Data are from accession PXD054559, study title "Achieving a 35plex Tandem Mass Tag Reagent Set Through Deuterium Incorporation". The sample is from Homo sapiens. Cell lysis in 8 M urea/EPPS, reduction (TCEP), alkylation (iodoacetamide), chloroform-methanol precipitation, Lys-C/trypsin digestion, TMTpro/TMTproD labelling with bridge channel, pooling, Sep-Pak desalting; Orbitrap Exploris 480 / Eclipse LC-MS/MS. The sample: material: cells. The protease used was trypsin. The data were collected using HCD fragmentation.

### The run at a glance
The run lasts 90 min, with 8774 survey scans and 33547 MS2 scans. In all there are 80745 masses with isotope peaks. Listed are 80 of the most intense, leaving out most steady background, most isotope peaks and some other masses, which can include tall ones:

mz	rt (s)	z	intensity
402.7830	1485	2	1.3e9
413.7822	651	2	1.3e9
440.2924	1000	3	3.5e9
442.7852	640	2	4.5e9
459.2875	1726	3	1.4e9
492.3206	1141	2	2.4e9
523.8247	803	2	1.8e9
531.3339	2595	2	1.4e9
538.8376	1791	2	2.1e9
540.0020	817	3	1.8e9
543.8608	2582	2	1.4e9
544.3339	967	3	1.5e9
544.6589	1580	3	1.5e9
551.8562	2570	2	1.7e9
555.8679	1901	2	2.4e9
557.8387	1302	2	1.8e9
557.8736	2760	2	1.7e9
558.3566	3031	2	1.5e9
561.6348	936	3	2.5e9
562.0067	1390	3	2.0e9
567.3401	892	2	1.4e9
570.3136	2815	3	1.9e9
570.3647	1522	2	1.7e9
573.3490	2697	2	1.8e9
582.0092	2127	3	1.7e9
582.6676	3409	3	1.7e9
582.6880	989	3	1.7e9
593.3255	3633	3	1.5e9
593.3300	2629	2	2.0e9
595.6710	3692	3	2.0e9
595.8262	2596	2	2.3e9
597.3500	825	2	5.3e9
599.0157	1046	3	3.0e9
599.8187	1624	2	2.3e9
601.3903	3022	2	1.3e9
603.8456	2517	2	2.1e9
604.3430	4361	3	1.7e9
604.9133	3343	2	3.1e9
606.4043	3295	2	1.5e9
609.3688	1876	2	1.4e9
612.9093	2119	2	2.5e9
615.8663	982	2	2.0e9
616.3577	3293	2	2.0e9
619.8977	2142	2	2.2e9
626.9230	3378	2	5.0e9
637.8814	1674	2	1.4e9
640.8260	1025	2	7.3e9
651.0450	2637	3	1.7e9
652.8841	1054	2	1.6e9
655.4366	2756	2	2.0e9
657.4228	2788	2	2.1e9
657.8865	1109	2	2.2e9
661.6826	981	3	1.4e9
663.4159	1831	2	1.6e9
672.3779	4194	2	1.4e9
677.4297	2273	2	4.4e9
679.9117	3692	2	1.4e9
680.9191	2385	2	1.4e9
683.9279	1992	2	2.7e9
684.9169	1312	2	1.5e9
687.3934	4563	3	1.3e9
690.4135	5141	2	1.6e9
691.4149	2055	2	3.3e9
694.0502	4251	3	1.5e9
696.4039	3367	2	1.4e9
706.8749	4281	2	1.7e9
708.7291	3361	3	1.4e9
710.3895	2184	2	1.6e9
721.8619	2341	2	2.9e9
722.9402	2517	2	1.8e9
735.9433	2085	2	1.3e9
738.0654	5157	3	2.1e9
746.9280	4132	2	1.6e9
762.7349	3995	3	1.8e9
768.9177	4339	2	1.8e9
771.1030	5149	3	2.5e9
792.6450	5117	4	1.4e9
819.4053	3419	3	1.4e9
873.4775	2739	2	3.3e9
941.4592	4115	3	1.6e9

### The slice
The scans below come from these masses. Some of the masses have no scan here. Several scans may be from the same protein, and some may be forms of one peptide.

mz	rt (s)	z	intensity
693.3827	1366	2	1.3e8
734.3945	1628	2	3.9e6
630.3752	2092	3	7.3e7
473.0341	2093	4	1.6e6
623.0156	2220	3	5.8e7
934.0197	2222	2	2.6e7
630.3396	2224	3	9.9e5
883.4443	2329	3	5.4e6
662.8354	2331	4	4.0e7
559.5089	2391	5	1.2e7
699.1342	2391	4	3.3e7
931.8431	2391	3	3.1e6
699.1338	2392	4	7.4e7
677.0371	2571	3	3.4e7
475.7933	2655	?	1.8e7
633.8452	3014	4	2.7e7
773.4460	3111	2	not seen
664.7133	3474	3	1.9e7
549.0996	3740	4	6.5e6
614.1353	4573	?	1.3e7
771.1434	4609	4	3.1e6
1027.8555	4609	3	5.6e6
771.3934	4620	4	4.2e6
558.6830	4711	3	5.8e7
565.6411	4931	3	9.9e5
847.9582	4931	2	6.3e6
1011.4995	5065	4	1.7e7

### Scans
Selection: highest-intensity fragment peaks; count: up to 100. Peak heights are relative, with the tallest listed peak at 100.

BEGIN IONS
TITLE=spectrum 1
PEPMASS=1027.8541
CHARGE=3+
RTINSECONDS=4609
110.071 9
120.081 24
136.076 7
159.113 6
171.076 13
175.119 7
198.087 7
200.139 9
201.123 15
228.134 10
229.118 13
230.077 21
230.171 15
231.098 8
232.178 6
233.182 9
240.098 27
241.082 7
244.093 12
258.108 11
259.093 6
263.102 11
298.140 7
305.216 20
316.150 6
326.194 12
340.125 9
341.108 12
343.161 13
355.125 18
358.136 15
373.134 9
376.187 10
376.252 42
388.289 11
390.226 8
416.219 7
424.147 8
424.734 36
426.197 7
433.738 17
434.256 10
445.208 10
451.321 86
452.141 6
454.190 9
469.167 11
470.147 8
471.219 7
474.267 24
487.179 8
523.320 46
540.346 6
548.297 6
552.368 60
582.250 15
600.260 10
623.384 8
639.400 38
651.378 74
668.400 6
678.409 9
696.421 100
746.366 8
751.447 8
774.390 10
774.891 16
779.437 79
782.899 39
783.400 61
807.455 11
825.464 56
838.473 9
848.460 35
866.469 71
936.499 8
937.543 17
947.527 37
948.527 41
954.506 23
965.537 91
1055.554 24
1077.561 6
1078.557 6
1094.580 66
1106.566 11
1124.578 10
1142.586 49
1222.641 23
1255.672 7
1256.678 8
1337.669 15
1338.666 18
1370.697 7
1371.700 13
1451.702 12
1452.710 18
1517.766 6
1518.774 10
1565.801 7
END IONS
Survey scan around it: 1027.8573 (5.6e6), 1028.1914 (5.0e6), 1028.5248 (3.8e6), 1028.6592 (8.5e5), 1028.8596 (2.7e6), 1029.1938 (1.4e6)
Peptide candidates: {"[+304.2071]-AFQQSVEQDNLFDISTEEGSTK[+304.2071]": "firm"}
Source protein: Protein RRP5 homolog (PDCD11, Q14690)
Explained peaks: 120.081: imm. F | 200.139: NL-CO internal | 201.123: IS internal | 228.134: NL internal | 229.118: VE internal | 230.077: DN internal | 231.098: TE internal | 240.098: EQ-H2O internal | 241.082: EE-H2O internal | 244.093: QD internal | 258.108: EQ internal | 259.093: EE internal | 263.102: FD internal | 298.140: SVE-H2O internal | 305.216: intact tag | 316.150: SVE internal | 343.161: DNL internal | 355.125: EQD-H2O internal | 358.136: QDN internal | 373.134: EQD internal | 376.187: LFD internal | 376.252: b1 | 451.321: y1 | 471.219: QDNL internal | 487.179: EQDN internal | 523.320: b2 | 552.368: y2 | 623.384: a3 | 639.400: y3 | 651.378: b3 | 678.409: y4-H2O | 696.421: y4 | 751.447: a4 | 779.437: b4 | 807.455: y5-H2O | 825.464: y5 | 838.473: a5 | 848.460: b5-H2O | 866.469: b5 | 936.499: y6-H2O | 937.543: a6 | 947.527: b6-H2O | 948.527: b6-H2O iso1 | 954.506: y6 | 965.537: b6 | 1055.554: y7 | 1077.561: b7-NH3 | 1078.557: b7-NH3 iso1 | 1094.580: b7 | 1124.578: y8-H2O | 1142.586: y8 | 1222.641: b8 | 1255.672: y9 | 1256.678: y9 iso1 | 1337.669: b9 | 1338.666: b9 iso1 | 1370.697: y10 | 1451.702: b10 | 1452.710: b10 iso1 | 1517.766: y11 | 1518.774: y11 iso1

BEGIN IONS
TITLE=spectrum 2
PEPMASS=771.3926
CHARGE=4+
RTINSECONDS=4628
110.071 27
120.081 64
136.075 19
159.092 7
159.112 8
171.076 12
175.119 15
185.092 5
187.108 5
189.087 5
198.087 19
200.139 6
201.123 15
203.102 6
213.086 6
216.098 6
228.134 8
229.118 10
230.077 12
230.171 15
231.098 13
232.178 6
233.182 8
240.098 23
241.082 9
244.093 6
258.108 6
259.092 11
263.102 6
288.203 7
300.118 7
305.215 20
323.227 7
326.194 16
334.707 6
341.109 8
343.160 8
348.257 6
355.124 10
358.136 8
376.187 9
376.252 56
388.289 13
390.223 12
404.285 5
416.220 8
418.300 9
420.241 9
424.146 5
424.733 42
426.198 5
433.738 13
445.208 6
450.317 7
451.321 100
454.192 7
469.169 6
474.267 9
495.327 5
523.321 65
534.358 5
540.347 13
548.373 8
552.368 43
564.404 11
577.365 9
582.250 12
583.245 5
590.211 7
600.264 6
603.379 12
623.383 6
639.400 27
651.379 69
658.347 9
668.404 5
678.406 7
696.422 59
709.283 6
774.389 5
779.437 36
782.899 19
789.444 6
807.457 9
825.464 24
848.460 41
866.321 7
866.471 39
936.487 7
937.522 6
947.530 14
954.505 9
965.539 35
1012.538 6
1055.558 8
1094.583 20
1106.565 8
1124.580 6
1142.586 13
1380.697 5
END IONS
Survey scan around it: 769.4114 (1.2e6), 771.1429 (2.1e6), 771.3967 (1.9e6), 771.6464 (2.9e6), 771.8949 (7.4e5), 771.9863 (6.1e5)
Peptide candidates: {"[+304.2071]-AFQQSVEQDNLFDISTEEGSTK[+304.2071] via the M+1 peak": "good"}
Source protein: Protein RRP5 homolog (PDCD11, Q14690)
Explained peaks: 120.081: imm. F | 159.112: SV-CO internal | 171.076: ST-H2O internal | 187.108: SV internal | 189.087: ST internal | 198.087: QS-H2O internal | 200.139: NL-CO internal | 201.123: IS internal | 203.102: TE-CO internal | 213.086: TE-H2O internal | 216.098: QS internal | 228.134: NL internal | 229.118: VE internal | 230.077: DN internal | 231.098: TE internal | 240.098: EQ-H2O internal | 241.082: EE-H2O internal | 244.093: QD internal | 258.108: EQ internal | 259.092: EE internal | 263.102: FD internal | 305.215: intact tag | 343.160: DNL internal | 348.257: a1 | 358.136: QDN internal | 376.187: LFD internal | 376.252: b1 | 451.321: y1 | 495.327: a2 | 523.321: b2 | 534.358: y2-H2O | 552.368: y2 | 623.383: a3 | 639.400: y3 | 651.379: b3 | 678.406: y4-H2O | 696.422: y4 | 779.437: b4 | 807.457: y5-H2O | 825.464: y5 | 848.460: b5-H2O | 866.471: b5 | 947.530: b6-H2O | 954.505: y6 | 965.539: b6 | 1055.558: y7 | 1094.583: b7 | 1124.580: y8-H2O | 1142.586: y8

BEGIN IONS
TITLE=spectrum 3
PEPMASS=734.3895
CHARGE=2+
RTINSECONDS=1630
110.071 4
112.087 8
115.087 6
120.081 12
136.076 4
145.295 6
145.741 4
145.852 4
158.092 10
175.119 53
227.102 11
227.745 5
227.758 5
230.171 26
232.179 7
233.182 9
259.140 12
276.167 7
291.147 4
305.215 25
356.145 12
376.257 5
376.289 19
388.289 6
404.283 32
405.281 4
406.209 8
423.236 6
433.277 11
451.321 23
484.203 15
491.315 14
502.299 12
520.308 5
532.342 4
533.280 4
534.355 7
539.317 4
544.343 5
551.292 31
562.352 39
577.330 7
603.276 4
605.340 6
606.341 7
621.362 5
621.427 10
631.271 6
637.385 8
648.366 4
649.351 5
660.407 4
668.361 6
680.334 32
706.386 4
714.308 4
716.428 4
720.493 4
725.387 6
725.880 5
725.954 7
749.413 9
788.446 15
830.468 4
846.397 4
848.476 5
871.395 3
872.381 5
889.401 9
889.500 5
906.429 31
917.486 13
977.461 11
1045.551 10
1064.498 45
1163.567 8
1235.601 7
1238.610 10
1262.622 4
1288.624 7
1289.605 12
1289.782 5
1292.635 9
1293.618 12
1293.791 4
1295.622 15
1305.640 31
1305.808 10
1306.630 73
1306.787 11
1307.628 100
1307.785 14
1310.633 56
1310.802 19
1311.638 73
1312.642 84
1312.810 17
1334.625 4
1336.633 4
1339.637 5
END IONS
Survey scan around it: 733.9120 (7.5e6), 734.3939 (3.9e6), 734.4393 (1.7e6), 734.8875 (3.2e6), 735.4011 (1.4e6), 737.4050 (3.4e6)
Peptide candidates: {"[+304.2071]-VSAPEEQFTR": "firm"}
Source protein: Protein O-glucosyltransferase 2 (POGLUT2, Q6UW63)
Explained peaks: 112.087: imm. R-NH3 | 120.081: imm. F | 158.092: y1-NH3 | 175.119: y1 | 259.140: y2-NH3 | 276.167: y2 | 305.215: intact tag | 356.145: PEE internal | 376.289: a1 | 404.283: b1 | 406.209: y3-NH3 | 423.236: y3 | 484.203: PEEQ internal | 491.315: b2 | 533.280: y4-H2O | 534.355: a3 | 544.343: b3-H2O | 551.292: y4 | 562.352: b3 | 631.271: PEEQF internal | 680.334: y5 | 725.387: precursor-H2O 2+ | 725.880: precursor-NH3 2+ | 788.446: b5 | 889.401: y7-NH3 | 889.500: a6 | 906.429: y7 | 917.486: b6 | 977.461: y8 | 1045.551: b7 | 1064.498: y9
Probable co-eluting peptide: [+304.2071]-QGSATVGLK[+304.2071] (2+, m/z 734.95): 451.321: y1 | 577.330: b3 | 621.427: y3 | 648.366: b4 | 720.493: y4 | 749.413: b5 | 848.476: b6

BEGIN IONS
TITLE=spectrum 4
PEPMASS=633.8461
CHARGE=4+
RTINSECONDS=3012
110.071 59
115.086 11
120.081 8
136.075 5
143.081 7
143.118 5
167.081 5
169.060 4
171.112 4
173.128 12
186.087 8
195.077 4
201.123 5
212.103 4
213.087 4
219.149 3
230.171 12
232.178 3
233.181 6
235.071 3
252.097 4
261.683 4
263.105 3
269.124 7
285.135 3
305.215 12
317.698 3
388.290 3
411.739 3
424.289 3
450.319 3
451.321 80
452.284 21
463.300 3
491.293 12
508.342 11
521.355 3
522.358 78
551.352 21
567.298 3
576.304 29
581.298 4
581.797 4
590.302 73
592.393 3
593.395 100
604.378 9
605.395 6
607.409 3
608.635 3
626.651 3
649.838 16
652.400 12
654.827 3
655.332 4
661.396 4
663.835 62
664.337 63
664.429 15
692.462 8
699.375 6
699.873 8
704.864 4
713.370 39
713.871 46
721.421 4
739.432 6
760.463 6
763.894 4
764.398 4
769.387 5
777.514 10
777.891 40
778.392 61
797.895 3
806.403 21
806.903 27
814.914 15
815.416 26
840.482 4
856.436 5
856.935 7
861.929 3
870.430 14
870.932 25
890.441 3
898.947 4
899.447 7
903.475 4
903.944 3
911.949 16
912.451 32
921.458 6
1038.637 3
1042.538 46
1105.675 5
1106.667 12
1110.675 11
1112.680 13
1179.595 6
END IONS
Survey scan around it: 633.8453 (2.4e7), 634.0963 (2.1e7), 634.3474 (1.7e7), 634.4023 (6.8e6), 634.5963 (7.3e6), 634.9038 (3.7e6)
Peptide candidates: {"[+304.2071]-FVTSTSDHFVEGQTVAAK[+304.2071]": "firm"}
Source protein: Protein RRP5 homolog (PDCD11, Q14690)
Explained peaks: 110.071: imm. H | 115.086: AA-CO internal | 120.081: imm. F | 143.081: AA internal | 143.118: VA-CO internal | 171.112: VA internal | 173.128: VT-CO internal | 186.087: GQ internal | 201.123: VT internal | 261.683: y2 2+ | 285.135: HF internal | 305.215: intact tag | 424.289: a1 | 451.321: y1 | 452.284: b1 | 522.358: y2 | 551.352: b2 | 581.298: b8-H2O 2+ | 581.797: b8-H2O 2+ iso1 | 590.302: b8 2+ | 593.395: y3 | 652.400: b3 | 654.827: b9-H2O 2+ | 655.332: b9-H2O 2+ iso1 | 663.835: b9 2+ | 664.337: b9 2+ iso1 | 692.462: y4 | 713.370: b10 2+ | 713.871: b10 2+ iso1 | 721.421: b4-H2O | 739.432: b4 | 777.891: b11 2+ | 778.392: b11 2+ iso1 | 806.403: b12 2+ | 806.903: b12 2+ iso1 | 840.482: b5 | 870.430: b13 2+ | 870.932: b13 2+ iso1 | 911.949: b14-H2O 2+ | 912.451: b14-NH3 2+ | 1042.538: b7 | 1179.595: b8

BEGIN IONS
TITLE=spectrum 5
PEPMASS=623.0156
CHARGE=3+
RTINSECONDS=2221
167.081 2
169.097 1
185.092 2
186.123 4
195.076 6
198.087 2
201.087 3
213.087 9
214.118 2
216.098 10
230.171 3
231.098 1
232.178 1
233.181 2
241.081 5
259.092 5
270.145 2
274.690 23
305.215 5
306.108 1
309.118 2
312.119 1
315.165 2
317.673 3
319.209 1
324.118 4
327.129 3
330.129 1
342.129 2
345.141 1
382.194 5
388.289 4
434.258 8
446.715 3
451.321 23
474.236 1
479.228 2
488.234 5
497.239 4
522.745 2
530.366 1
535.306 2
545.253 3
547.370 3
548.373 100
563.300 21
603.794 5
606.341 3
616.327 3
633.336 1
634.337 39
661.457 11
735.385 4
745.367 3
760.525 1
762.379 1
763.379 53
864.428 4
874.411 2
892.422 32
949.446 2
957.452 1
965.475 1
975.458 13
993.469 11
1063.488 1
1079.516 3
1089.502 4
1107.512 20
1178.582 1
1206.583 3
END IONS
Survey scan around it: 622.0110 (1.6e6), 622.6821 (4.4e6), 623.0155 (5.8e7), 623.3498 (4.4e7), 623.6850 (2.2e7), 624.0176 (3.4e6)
Peptide candidates: {"[+304.2071]-EEAEETNVLPK[+304.2071]": "firm"}
Source protein: Protein RRP5 homolog (PDCD11, Q14690)
Explained peaks: 186.123: NV-CO internal | 198.087: TN-H2O internal | 201.087: EA internal | 213.087: ET-H2O internal | 214.118: NV internal | 216.098: TN internal | 231.098: ET internal | 241.081: EE-H2O internal | 259.092: EE internal | 274.690: y2 2+ | 305.215: intact tag | 312.119: EAE-H2O internal | 315.165: TNV internal | 327.129: ETN-H2O internal | 330.129: EAE internal | 345.141: ETN internal | 434.258: b1 | 451.321: y1 | 530.366: y2-H2O | 535.306: a2 | 548.373: y2 | 563.300: b2 | 606.341: a3 | 616.327: b3-H2O | 634.337: b3 | 661.457: y3 | 735.385: a4 | 745.367: b4-H2O | 760.525: y4 | 763.379: b4 | 864.428: a5 | 874.411: b5-H2O | 892.422: b5 | 965.475: a6 | 975.458: b6-H2O | 993.469: b6 | 1079.516: a7 | 1089.502: b7-H2O | 1107.512: b7 | 1178.582: a8 | 1206.583: b8

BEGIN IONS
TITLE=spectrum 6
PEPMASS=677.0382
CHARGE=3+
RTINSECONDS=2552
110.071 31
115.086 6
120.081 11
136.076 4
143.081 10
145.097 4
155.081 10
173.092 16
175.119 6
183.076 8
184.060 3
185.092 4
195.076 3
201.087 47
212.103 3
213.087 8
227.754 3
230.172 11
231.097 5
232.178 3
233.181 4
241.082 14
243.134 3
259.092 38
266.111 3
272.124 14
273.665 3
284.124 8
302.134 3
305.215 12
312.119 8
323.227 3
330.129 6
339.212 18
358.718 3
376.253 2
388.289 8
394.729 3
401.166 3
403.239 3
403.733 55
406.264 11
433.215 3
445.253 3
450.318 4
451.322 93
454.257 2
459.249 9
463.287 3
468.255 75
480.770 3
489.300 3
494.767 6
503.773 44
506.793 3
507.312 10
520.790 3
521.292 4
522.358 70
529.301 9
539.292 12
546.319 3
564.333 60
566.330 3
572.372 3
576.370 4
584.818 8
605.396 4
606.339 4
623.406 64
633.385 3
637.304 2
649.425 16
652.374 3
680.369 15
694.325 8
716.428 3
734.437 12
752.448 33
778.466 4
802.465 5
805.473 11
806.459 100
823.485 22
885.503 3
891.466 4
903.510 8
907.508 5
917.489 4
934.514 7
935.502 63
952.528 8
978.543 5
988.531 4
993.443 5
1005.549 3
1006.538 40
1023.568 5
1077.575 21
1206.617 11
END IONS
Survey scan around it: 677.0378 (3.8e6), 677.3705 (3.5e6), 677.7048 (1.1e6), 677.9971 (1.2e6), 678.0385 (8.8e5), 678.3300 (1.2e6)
Peptide candidates: {"[+304.2071]-TTGLEEAAEAETAK[+304.2071]": "firm"}
Source protein: SRSF protein kinase 2 (SRPK2, P78362)
Explained peaks: 115.086: AA-CO internal | 143.081: AA internal | 145.097: TA-CO internal | 155.081: TA-H2O internal | 173.092: TA internal | 183.076: EA-H2O internal | 201.087: EA internal | 213.087: ET-H2O internal | 231.097: ET internal | 241.082: EE-H2O internal | 243.134: LE internal | 259.092: EE internal | 272.124: EAA internal | 284.124: AET-H2O internal | 302.134: AET internal | 305.215: intact tag | 312.119: EEA-H2O internal | 330.129: EEA internal | 401.166: EEAA internal | 403.239: y5-H2O 2+ | 403.733: y5-NH3 2+ | 406.264: b1 | 451.322: y1 | 468.255: y6-NH3 2+ | 489.300: b2-H2O | 503.773: y7-NH3 2+ | 507.312: b2 | 522.358: y2 | 539.292: y8-NH3 2+ | 546.319: b3-H2O | 564.333: b3 | 605.396: y3-H2O | 623.406: y3 | 734.437: y4-H2O | 752.448: y4 | 778.466: a5 | 805.473: y5-H2O | 806.459: b5 | 823.485: y5 | 907.508: a6 | 917.489: b6-H2O | 934.514: y6-H2O | 935.502: b6 | 952.528: y6 | 978.543: a7 | 988.531: b7-H2O | 1005.549: y7-H2O | 1006.538: b7 | 1023.568: y7 | 1077.575: b8 | 1206.617: b9

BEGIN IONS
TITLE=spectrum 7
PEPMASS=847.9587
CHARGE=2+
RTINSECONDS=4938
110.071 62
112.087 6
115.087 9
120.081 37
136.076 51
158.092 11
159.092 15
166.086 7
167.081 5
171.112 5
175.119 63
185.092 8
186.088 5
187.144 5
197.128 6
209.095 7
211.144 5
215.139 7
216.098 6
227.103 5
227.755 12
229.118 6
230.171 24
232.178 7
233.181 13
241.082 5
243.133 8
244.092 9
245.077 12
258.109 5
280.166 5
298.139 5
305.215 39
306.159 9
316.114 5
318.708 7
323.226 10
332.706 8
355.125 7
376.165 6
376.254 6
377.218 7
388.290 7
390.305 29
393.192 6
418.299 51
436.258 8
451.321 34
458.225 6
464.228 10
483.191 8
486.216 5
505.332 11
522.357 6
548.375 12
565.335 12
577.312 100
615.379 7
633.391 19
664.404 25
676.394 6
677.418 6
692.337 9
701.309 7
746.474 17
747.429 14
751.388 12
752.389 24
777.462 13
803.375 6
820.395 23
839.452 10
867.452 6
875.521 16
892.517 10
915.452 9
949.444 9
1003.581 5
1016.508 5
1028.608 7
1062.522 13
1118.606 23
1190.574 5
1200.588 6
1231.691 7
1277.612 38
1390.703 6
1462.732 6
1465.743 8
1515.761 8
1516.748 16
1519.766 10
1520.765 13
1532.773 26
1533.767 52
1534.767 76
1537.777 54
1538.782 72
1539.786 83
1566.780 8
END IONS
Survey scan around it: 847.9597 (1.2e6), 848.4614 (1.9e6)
Peptide candidates: {"[+304.2071]-ISQLEQDLASMR": "firm"}
Source protein: Sperm-associated antigen 5 (SPAG5, Q96R06)
Explained peaks: 112.087: imm. R-NH3 | 158.092: y1-NH3 | 175.119: y1 | 305.215: intact tag | 306.159: y2 | 376.165: y3-NH3 | 390.305: a1 | 393.192: y3 | 418.299: b1 | 458.225: SQLE internal | 464.228: y4 | 486.216: LEQD internal | 505.332: b2 | 577.312: y5 | 615.379: b3-H2O | 633.391: b3 | 692.337: y6 | 746.474: b4 | 803.375: y7-NH3 | 820.395: y7 | 839.452: precursor-NH3 2+ | 875.521: b5 | 949.444: y8 | 1003.581: b6 | 1062.522: y9 | 1118.606: b7 | 1190.574: y10 | 1231.691: b8 | 1277.612: y11

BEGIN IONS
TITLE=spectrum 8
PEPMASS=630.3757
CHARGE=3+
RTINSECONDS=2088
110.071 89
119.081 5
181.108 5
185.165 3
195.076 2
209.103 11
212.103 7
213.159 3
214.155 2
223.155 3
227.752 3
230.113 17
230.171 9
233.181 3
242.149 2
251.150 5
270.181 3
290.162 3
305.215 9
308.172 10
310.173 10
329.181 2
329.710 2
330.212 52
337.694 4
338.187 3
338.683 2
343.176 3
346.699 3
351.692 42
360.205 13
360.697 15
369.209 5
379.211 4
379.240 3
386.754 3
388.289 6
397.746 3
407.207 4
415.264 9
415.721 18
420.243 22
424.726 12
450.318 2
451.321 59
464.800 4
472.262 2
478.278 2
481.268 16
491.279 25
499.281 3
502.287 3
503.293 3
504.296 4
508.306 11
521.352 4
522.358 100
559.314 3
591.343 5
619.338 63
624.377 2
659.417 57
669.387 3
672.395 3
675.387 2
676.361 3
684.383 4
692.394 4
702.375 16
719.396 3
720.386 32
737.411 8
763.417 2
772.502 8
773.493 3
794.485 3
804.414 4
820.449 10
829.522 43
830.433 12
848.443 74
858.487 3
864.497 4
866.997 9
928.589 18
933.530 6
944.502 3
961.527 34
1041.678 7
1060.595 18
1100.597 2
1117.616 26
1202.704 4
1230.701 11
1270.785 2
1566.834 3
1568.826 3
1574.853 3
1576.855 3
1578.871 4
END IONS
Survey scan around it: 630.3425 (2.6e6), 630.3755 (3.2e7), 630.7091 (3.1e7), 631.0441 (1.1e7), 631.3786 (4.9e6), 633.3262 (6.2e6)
Peptide candidates: {"[+304.2071]-DAQTQLVGLHAK[+304.2071]": "firm"}
Source protein: Sperm-associated antigen 5 (SPAG5, Q96R06)
Explained peaks: 110.071: imm. H | 181.108: HA-CO internal | 185.165: LV-CO internal | 209.103: HA internal | 212.103: QT-H2O internal | 213.159: LV internal | 214.155: QL-CO internal | 223.155: LH-CO internal | 230.113: QT internal | 242.149: QL internal | 251.150: LH internal | 270.181: LVG internal | 305.215: intact tag | 308.172: GLH internal | 330.212: y3 2+ | 379.211: GLHA internal | 386.754: y4 2+ | 415.264: y5 2+ | 420.243: b1 | 451.321: y1 | 464.800: y6 2+ | 491.279: b2 | 522.358: y2 | 591.343: a3 | 619.338: b3 | 624.377: precursor-H2O 3+ | 659.417: y3 | 684.383: b10 2+ | 692.394: a4 | 702.375: b4-H2O | 720.386: b4 | 772.502: y4 | 820.449: a5 | 829.522: y5 | 830.433: b5-H2O | 848.443: b5 | 928.589: y6 | 933.530: a6 | 944.502: b6-NH3 | 961.527: b6 | 1041.678: y7 | 1060.595: b7 | 1100.597: b8-NH3 | 1117.616: b8 | 1202.704: a9 | 1230.701: b9 | 1270.785: y9

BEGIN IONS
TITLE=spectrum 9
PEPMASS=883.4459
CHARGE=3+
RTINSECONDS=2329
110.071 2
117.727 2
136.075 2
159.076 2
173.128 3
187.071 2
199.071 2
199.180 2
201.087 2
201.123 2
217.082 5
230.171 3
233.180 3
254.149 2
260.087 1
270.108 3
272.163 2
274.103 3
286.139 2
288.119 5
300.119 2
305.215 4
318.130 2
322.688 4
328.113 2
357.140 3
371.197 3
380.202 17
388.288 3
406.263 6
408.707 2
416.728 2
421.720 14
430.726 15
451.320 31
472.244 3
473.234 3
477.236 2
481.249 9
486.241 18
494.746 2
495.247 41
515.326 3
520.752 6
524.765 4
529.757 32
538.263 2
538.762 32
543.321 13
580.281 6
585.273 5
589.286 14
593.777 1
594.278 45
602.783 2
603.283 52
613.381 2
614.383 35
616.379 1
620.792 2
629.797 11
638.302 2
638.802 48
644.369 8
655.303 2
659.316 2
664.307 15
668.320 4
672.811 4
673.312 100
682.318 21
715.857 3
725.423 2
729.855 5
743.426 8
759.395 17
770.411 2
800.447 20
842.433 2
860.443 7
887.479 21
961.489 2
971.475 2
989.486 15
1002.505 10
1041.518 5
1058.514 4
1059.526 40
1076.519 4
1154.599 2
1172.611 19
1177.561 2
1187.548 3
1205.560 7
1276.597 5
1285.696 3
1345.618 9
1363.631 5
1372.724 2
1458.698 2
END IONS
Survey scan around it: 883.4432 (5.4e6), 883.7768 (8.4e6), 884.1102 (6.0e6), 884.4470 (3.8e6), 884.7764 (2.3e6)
Peptide candidates: {"[+304.2071]-THTDTESEASILGDSGEYK[+304.2071]": "firm"}
Source protein: Peptidyl-tRNA hydrolase 2, mitochondrial (PTRH2, Q9Y3E5)
Explained peaks: 110.071: imm. H | 136.075: imm. Y | 159.076: AS internal | 173.128: SI-CO internal | 187.071: GE internal | 199.071: TD-H2O internal | 201.087: EA internal | 201.123: SI internal | 217.082: TD internal | 260.087: GDS internal | 270.108: SEA-H2O internal | 272.163: b2 2+ | 274.103: SGE internal | 286.139: LGD internal | 288.119: SEA internal | 300.119: TDT-H2O internal | 305.215: intact tag | 318.130: TDT internal | 322.688: b3 2+ | 371.197: b4-H2O 2+ | 380.202: b4 2+ | 406.263: b1 | 421.720: b5-H2O 2+ | 430.726: b5 2+ | 451.320: y1 | 486.241: b6-H2O 2+ | 495.247: b6 2+ | 515.326: a2 | 529.757: b7-H2O 2+ | 538.762: b7 2+ | 543.321: b2 | 594.278: b8-H2O 2+ | 603.283: b8 2+ | 614.383: y2 | 616.379: a3 | 629.797: b9-H2O 2+ | 638.802: b9 2+ | 644.369: b3 | 673.312: b10-H2O 2+ | 682.318: b10 2+ | 729.855: b11-H2O 2+ | 743.426: y3 | 759.395: b4 | 800.447: y4 | 842.433: b5-H2O | 860.443: b5 | 887.479: y5 | 961.489: a6 | 971.475: b6-H2O | 989.486: b6 | 1002.505: y6 | 1041.518: y7-H2O | 1058.514: b7-H2O | 1059.526: y7 | 1076.519: b7 | 1154.599: y8-H2O | 1172.611: y8 | 1177.561: a8 | 1187.548: b8-H2O | 1205.560: b8 | 1276.597: b9 | 1285.696: y9 | 1345.618: b10-H2O | 1363.631: b10 | 1372.724: y10 | 1458.698: b11-H2O

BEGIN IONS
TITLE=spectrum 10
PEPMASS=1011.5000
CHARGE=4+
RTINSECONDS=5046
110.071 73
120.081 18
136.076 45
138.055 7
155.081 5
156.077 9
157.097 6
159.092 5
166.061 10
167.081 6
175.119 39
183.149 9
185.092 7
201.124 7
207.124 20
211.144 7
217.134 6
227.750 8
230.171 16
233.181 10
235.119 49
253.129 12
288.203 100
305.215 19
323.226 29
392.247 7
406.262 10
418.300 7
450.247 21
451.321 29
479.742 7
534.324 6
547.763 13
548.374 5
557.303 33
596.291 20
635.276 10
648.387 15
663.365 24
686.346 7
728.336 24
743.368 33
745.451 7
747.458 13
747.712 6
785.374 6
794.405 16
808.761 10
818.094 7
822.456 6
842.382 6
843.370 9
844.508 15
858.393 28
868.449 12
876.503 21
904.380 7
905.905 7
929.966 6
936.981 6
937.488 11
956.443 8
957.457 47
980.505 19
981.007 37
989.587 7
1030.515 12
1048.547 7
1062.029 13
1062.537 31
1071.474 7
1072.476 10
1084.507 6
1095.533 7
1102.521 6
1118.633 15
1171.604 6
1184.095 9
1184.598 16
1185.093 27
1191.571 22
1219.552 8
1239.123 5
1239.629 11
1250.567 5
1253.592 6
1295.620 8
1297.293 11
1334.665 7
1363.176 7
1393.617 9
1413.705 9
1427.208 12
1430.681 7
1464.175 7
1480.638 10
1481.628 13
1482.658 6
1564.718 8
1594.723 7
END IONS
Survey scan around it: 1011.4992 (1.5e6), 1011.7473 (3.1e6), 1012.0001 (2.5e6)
Peptide candidates: {"[+304.2071]-TLEVEIEPGVRDGMEYPFIGEGEPHVDGEPGDLR": "firm"}
Source protein: DnaJ homolog subfamily B member 11 (DNAJB11, Q9UBS4)
Explained peaks: 110.071: imm. H | 120.081: imm. F | 136.076: imm. Y | 155.081: PG internal | 157.097: GV internal | 175.119: y1 | 207.124: PH-CO internal | 235.119: PH internal | 288.203: y2 | 305.215: intact tag | 406.262: b1 | 547.763: y10 2+ | 557.303: y5 | 596.291: y11 2+ | 635.276: PHVDGE internal | 648.387: b3 | 686.346: y6 | 743.368: y7 | 747.458: b4 | 858.393: y8 | 876.503: b5 | 957.457: y9 | 980.505: b15 2+ | 981.007: b15 2+ iso1 | 989.587: b6 | 1062.029: b16 2+ | 1062.537: b26 3+ | 1118.633: b7 | 1184.095: b18 2+ | 1184.598: b18 2+ iso1 | 1185.093: b18 2+ iso2 | 1191.571: y11

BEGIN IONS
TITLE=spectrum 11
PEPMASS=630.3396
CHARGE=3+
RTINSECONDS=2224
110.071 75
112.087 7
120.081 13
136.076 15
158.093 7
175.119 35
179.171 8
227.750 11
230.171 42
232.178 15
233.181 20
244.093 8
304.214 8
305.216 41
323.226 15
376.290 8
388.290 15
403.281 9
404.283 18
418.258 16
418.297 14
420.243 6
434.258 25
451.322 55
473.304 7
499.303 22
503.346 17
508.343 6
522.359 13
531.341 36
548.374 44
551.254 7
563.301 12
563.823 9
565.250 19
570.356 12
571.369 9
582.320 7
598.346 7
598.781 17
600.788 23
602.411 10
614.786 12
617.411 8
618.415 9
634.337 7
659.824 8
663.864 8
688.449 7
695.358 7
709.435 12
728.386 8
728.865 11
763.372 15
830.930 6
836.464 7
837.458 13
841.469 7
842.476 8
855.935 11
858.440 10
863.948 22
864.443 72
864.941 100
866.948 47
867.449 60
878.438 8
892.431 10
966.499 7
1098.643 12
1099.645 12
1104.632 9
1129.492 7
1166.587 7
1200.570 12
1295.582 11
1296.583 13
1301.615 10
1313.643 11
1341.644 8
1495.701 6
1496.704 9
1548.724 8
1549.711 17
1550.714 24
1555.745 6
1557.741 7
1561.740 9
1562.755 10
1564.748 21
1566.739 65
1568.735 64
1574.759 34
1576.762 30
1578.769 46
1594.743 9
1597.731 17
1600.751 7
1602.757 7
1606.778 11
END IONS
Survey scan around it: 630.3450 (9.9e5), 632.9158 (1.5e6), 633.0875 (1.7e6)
Peptide candidates: no confident match

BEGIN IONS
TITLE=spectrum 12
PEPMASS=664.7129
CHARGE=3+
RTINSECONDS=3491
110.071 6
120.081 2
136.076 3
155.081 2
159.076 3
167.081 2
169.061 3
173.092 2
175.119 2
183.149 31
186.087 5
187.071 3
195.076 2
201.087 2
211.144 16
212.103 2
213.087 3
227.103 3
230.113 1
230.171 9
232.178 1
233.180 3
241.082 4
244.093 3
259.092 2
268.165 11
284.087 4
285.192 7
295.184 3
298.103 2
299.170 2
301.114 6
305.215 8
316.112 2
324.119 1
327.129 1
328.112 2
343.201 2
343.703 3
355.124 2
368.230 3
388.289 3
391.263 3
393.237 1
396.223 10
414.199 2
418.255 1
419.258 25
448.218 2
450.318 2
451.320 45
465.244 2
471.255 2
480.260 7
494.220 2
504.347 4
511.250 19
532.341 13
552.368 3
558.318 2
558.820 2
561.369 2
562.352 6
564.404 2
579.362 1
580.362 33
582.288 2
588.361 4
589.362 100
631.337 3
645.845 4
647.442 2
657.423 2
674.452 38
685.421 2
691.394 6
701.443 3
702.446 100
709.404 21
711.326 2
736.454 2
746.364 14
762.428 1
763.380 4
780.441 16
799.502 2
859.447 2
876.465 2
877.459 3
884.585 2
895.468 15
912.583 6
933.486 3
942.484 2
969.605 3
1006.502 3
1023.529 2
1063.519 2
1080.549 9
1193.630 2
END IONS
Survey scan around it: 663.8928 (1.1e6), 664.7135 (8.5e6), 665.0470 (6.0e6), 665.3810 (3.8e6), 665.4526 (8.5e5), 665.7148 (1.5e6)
Peptide candidates: {"[+304.2071]-NLGIPLGQDAEEK[+304.2071]": "firm"}
Source protein: Mitochondrial adenyl nucleotide antiporter SLC25A24 (SLC25A24, Q6NUK1)
Explained peaks: 159.076: DA-CO internal | 173.092: AE-CO internal | 183.149: IP-CO internal | 186.087: GQ internal | 187.071: DA internal | 201.087: AE internal | 211.144: IP internal | 241.082: EE-H2O internal | 244.093: QD internal | 259.092: EE internal | 268.165: GIP internal | 298.103: DAE-H2O internal | 299.170: LGQ internal | 301.114: GQD internal | 305.215: intact tag | 316.112: DAE internal | 391.263: a1 | 396.223: PLGQ internal | 414.199: LGQD internal | 419.258: b1 | 451.320: y1 | 504.347: a2 | 511.250: PLGQD internal | 532.341: b2 | 561.369: a3 | 562.352: y2-H2O | 580.362: y2 | 582.288: PLGQDA internal | 589.362: b3 | 645.845: y9 2+ | 674.452: a4 | 685.421: b4-NH3 | 691.394: y3-H2O | 702.446: b4 | 709.404: y3 | 762.428: y4-H2O | 780.441: y4 | 799.502: b5 | 877.459: y5-H2O | 884.585: a6 | 895.468: y5 | 912.583: b6 | 969.605: b7 | 1006.502: y6-NH3 | 1023.529: y6 | 1063.519: y7-NH3 | 1080.549: y7 | 1193.630: y8

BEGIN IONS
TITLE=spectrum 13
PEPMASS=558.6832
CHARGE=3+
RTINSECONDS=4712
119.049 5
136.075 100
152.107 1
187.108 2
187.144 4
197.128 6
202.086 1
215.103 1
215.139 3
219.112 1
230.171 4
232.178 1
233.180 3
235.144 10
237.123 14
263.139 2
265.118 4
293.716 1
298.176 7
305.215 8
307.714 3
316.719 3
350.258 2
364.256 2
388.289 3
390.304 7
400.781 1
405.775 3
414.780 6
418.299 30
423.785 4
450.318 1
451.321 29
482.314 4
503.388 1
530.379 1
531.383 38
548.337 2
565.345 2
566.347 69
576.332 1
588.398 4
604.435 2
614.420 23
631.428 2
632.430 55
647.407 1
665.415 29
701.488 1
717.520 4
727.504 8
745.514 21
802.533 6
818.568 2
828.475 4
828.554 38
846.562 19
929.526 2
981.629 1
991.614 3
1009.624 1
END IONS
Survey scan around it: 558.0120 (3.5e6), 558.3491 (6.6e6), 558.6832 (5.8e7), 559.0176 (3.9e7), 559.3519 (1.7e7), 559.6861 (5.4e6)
Peptide candidates: {"[+304.2071]-ILTLTYVDK[+304.2071]": "firm"}
Source protein: Signal recognition particle receptor subunit alpha (SRPRA, P08240)
Explained peaks: 136.075: imm. Y | 187.108: VD-CO internal | 187.144: LT-CO internal | 197.128: LT-H2O internal | 215.103: VD internal | 215.139: LT internal | 235.144: YV-CO internal | 237.123: TY-CO internal | 263.139: YV internal | 265.118: TY internal | 305.215: intact tag | 390.304: a1 | 418.299: b1 | 451.321: y1 | 503.388: a2 | 531.383: b2 | 548.337: y2-H2O | 566.347: y2 | 604.435: a3 | 614.420: b3-H2O | 632.430: b3 | 647.407: y3-H2O | 665.415: y3 | 717.520: a4 | 727.504: b4-H2O | 745.514: b4 | 818.568: a5 | 828.475: y4 | 828.554: b5-H2O | 846.562: b5 | 929.526: y5 | 981.629: a6 | 991.614: b6-H2O | 1009.624: b6

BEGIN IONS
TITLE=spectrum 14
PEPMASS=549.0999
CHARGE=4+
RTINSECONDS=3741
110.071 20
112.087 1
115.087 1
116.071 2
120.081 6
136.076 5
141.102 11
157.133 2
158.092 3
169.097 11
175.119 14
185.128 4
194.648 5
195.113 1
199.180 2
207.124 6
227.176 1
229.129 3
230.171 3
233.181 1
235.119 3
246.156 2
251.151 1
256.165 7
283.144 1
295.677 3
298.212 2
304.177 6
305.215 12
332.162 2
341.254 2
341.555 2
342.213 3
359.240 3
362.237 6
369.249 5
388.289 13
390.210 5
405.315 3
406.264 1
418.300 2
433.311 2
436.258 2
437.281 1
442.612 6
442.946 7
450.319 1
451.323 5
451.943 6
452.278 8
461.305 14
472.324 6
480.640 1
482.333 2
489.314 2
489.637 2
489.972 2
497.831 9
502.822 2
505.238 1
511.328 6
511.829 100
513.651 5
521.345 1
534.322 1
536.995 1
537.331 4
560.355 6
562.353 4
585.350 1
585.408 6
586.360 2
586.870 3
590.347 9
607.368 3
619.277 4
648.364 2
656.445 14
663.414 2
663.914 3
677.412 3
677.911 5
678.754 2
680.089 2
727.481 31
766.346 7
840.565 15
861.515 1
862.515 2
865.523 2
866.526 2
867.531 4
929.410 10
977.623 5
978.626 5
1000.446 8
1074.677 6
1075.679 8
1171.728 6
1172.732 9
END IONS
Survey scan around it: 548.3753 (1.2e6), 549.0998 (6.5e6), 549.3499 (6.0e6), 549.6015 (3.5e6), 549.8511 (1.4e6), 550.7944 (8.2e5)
Peptide candidates: {"[+304.2071]-GVEK[+304.2071]PPHLAALILAR": "firm"}
Source protein: N-acylneuraminate cytidylyltransferase (CMAS, Q8NFW8)
Explained peaks: 110.071: imm. H | 112.087: imm. R-NH3 | 157.133: LA-CO internal | 158.092: y1-NH3 | 175.119: y1 | 185.128: LA internal | 195.113: PP internal | 199.180: LI-CO internal | 207.124: PH-CO internal | 227.176: LI internal | 229.129: y2-NH3 | 235.119: PH internal | 246.156: y2 | 251.151: HL internal | 256.165: LAA internal | 298.212: ALI internal | 305.215: intact tag | 342.213: y3-NH3 | 359.240: y3 | 362.237: b1 | 369.249: LAAL internal | 433.311: a2 | 451.943: b7 3+ | 452.278: b7 3+ iso1 | 461.305: b2 | 472.324: y4 | 489.314: y9 2+ | 489.637: b8 3+ | 489.972: b8 3+ iso1 | 502.822: b4-H2O 2+ | 511.829: b4 2+ | 536.995: b10 3+ | 560.355: b5 2+ | 562.353: a3 | 585.408: y5 | 590.347: b3 | 656.445: y6 | 677.412: b7 2+ | 677.911: b7 2+ iso1 | 727.481: y7 | 840.565: y8 | 977.623: y9 | 978.626: y9 iso1 | 1074.677: y10 | 1171.728: y11

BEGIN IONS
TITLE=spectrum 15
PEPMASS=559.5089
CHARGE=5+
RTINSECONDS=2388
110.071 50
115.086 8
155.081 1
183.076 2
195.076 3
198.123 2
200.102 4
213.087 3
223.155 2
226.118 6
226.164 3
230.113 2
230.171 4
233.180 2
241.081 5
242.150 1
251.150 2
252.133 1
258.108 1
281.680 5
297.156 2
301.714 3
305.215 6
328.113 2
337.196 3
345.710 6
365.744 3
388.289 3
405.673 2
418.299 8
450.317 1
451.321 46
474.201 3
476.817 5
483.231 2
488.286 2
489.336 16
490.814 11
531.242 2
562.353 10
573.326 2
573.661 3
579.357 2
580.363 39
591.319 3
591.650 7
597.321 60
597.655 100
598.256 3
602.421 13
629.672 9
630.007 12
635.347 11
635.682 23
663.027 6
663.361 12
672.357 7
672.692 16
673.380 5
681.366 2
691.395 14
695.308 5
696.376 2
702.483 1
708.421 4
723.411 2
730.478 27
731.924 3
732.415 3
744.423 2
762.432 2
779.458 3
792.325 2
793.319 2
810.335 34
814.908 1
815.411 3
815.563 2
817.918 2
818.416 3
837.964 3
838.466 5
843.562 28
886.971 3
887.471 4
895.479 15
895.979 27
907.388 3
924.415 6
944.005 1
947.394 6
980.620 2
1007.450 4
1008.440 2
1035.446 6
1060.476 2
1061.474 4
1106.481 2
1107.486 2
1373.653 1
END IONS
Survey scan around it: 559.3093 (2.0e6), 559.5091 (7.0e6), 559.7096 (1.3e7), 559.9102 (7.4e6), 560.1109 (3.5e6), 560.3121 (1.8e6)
Peptide candidates: {"[+304.2071]-LALQLHPDRNPDDPQAQEK[+304.2071]": "firm"}
Source protein: DnaJ homolog subfamily B member 11 (DNAJB11, Q9UBS4)
Explained peaks: 110.071: imm. H | 198.123: PQ-CO internal | 200.102: QA internal | 213.087: PD internal | 223.155: LH-CO internal | 226.118: PQ internal | 226.164: y1 2+ | 230.113: QE-CO internal | 242.150: LQ internal | 251.150: LH internal | 258.108: QE internal | 281.680: y2-H2O 2+ | 297.156: PQA internal | 305.215: intact tag | 328.113: PDD internal | 345.710: y3-H2O 2+ | 418.299: b1 | 451.321: y1 | 483.231: PDRN internal | 488.286: b10 3+ | 489.336: b2 | 490.814: b6 2+ | 562.353: y2-H2O | 580.363: y2 | 597.321: b13 3+ | 597.655: b13 3+ iso1 | 602.421: b3 | 629.672: b14 3+ | 630.007: b14 3+ iso1 | 672.357: b15 3+ | 672.692: b15 3+ iso1 | 691.395: y3-NH3 | 695.308: PDRNPD internal | 702.483: a4 | 708.421: y3 | 723.411: b10-NH3 2+ | 730.478: b4 | 731.924: b10 2+ | 762.432: y4-NH3 | 779.458: y4 | 815.563: a5 | 837.964: b12 2+ | 838.466: b12 2+ iso1 | 843.562: b5 | 886.971: b13-NH3 2+ | 887.471: b13-NH3 2+ iso1 | 895.479: b13 2+ | 895.979: b13 2+ iso1 | 944.005: b14 2+ | 980.620: b6

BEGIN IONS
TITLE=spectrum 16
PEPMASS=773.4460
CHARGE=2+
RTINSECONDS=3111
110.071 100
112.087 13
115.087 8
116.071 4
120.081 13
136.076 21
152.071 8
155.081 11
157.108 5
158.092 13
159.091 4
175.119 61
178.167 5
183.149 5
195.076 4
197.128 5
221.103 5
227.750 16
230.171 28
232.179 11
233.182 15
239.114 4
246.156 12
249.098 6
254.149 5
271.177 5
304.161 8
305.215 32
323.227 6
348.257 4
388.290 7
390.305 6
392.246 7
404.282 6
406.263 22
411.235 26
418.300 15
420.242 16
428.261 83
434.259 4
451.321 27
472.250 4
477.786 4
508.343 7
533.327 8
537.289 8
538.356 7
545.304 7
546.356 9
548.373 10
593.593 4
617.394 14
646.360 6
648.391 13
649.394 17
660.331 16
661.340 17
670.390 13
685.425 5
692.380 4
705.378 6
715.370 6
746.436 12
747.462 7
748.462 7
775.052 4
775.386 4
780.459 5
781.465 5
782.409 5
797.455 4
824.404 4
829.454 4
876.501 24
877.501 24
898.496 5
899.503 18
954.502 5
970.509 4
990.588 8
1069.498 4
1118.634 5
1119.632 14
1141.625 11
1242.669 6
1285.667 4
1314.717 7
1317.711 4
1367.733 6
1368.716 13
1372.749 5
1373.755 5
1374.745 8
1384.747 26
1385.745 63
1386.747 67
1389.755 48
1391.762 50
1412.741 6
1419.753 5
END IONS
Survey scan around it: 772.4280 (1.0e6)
Against scan 10, the neutral mass is about 2497.09 Da lighter. Shared peaks include that scan's b1, b3, b4, b5, b7 and y1.
Peptide candidates: {"[+304.2071]-TLEVEIEPGVR": "firm"}
Source protein: DnaJ homolog subfamily B member 11 (DNAJB11, Q9UBS4)
Explained peaks: 112.087: imm. R-NH3 | 157.108: y1-H2O | 158.092: y1-NH3 | 175.119: y1 | 254.149: PGV internal | 305.215: intact tag | 406.263: b1 | 411.235: y4-NH3 | 428.261: y4 | 648.391: b3 | 670.390: y6 | 747.462: b4 | 782.409: y7-NH3 | 876.501: b5 | 877.501: b5 iso1 | 898.496: y8 | 1118.634: b7

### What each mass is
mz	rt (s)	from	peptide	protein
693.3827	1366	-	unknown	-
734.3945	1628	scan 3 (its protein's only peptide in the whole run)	[+304.2071]-VSAPEEQFTR	POGLUT2 (rests on one peptide)
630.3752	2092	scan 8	[+304.2071]-DAQTQLVGLHAK[+304.2071]	SPAG5
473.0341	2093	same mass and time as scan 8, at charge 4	[+304.2071]-DAQTQLVGLHAK[+304.2071]	SPAG5
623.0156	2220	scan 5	[+304.2071]-EEAEETNVLPK[+304.2071]	PDCD11
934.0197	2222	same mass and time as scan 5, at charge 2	[+304.2071]-EEAEETNVLPK[+304.2071]	PDCD11
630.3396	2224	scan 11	unknown	-
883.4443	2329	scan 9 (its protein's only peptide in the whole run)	[+304.2071]-THTDTESEASILGDSGEYK[+304.2071]	PTRH2 (rests on one peptide)
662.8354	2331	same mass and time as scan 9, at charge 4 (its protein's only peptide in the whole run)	[+304.2071]-THTDTESEASILGDSGEYK[+304.2071]	PTRH2 (rests on one peptide)
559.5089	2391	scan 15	[+304.2071]-LALQLHPDRNPDDPQAQEK[+304.2071]	DNAJB11
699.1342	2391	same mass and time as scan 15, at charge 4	[+304.2071]-LALQLHPDRNPDDPQAQEK[+304.2071]	DNAJB11
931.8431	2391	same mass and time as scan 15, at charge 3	[+304.2071]-LALQLHPDRNPDDPQAQEK[+304.2071]	DNAJB11
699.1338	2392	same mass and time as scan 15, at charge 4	[+304.2071]-LALQLHPDRNPDDPQAQEK[+304.2071]	DNAJB11
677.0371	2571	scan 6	[+304.2071]-TTGLEEAAEAETAK[+304.2071]	SRPK2
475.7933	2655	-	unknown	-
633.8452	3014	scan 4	[+304.2071]-FVTSTSDHFVEGQTVAAK[+304.2071]	PDCD11
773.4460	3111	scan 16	[+304.2071]-TLEVEIEPGVR	DNAJB11
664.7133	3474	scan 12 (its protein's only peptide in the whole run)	[+304.2071]-NLGIPLGQDAEEK[+304.2071]	SLC25A24 (rests on one peptide)
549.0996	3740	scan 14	[+304.2071]-GVEK[+304.2071]PPHLAALILAR	CMAS
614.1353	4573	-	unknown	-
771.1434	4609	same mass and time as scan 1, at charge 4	[+304.2071]-AFQQSVEQDNLFDISTEEGSTK[+304.2071]	PDCD11
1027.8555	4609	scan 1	[+304.2071]-AFQQSVEQDNLFDISTEEGSTK[+304.2071]	PDCD11
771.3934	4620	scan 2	[+304.2071]-AFQQSVEQDNLFDISTEEGSTK[+304.2071] via the M+1 peak	PDCD11
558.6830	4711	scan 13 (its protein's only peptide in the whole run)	[+304.2071]-ILTLTYVDK[+304.2071]	SRPRA (rests on one peptide)
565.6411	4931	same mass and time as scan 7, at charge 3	[+304.2071]-ISQLEQDLASMR	SPAG5
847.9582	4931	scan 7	[+304.2071]-ISQLEQDLASMR	SPAG5
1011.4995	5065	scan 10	[+304.2071]-TLEVEIEPGVRDGMEYPFIGEGEPHVDGEPGDLR	DNAJB11

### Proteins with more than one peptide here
- Scans 1, 2, 4 and 5: 3 peptides of Protein RRP5 homolog (PDCD11, Q14690). These scans cover residues 22-43, 765-782 and 1509-1519 of its 1871 residues.
- Scans 7 and 8: 2 peptides of Sperm-associated antigen 5 (SPAG5, Q96R06). These scans cover residues 596-607 and 615-626 of its 1193 residues.
- Scans 10, 15 and 16: 3 peptides of DnaJ homolog subfamily B member 11 (DNAJB11, Q9UBS4). These scans cover residues 48-66 and 207-240 of its 358 residues.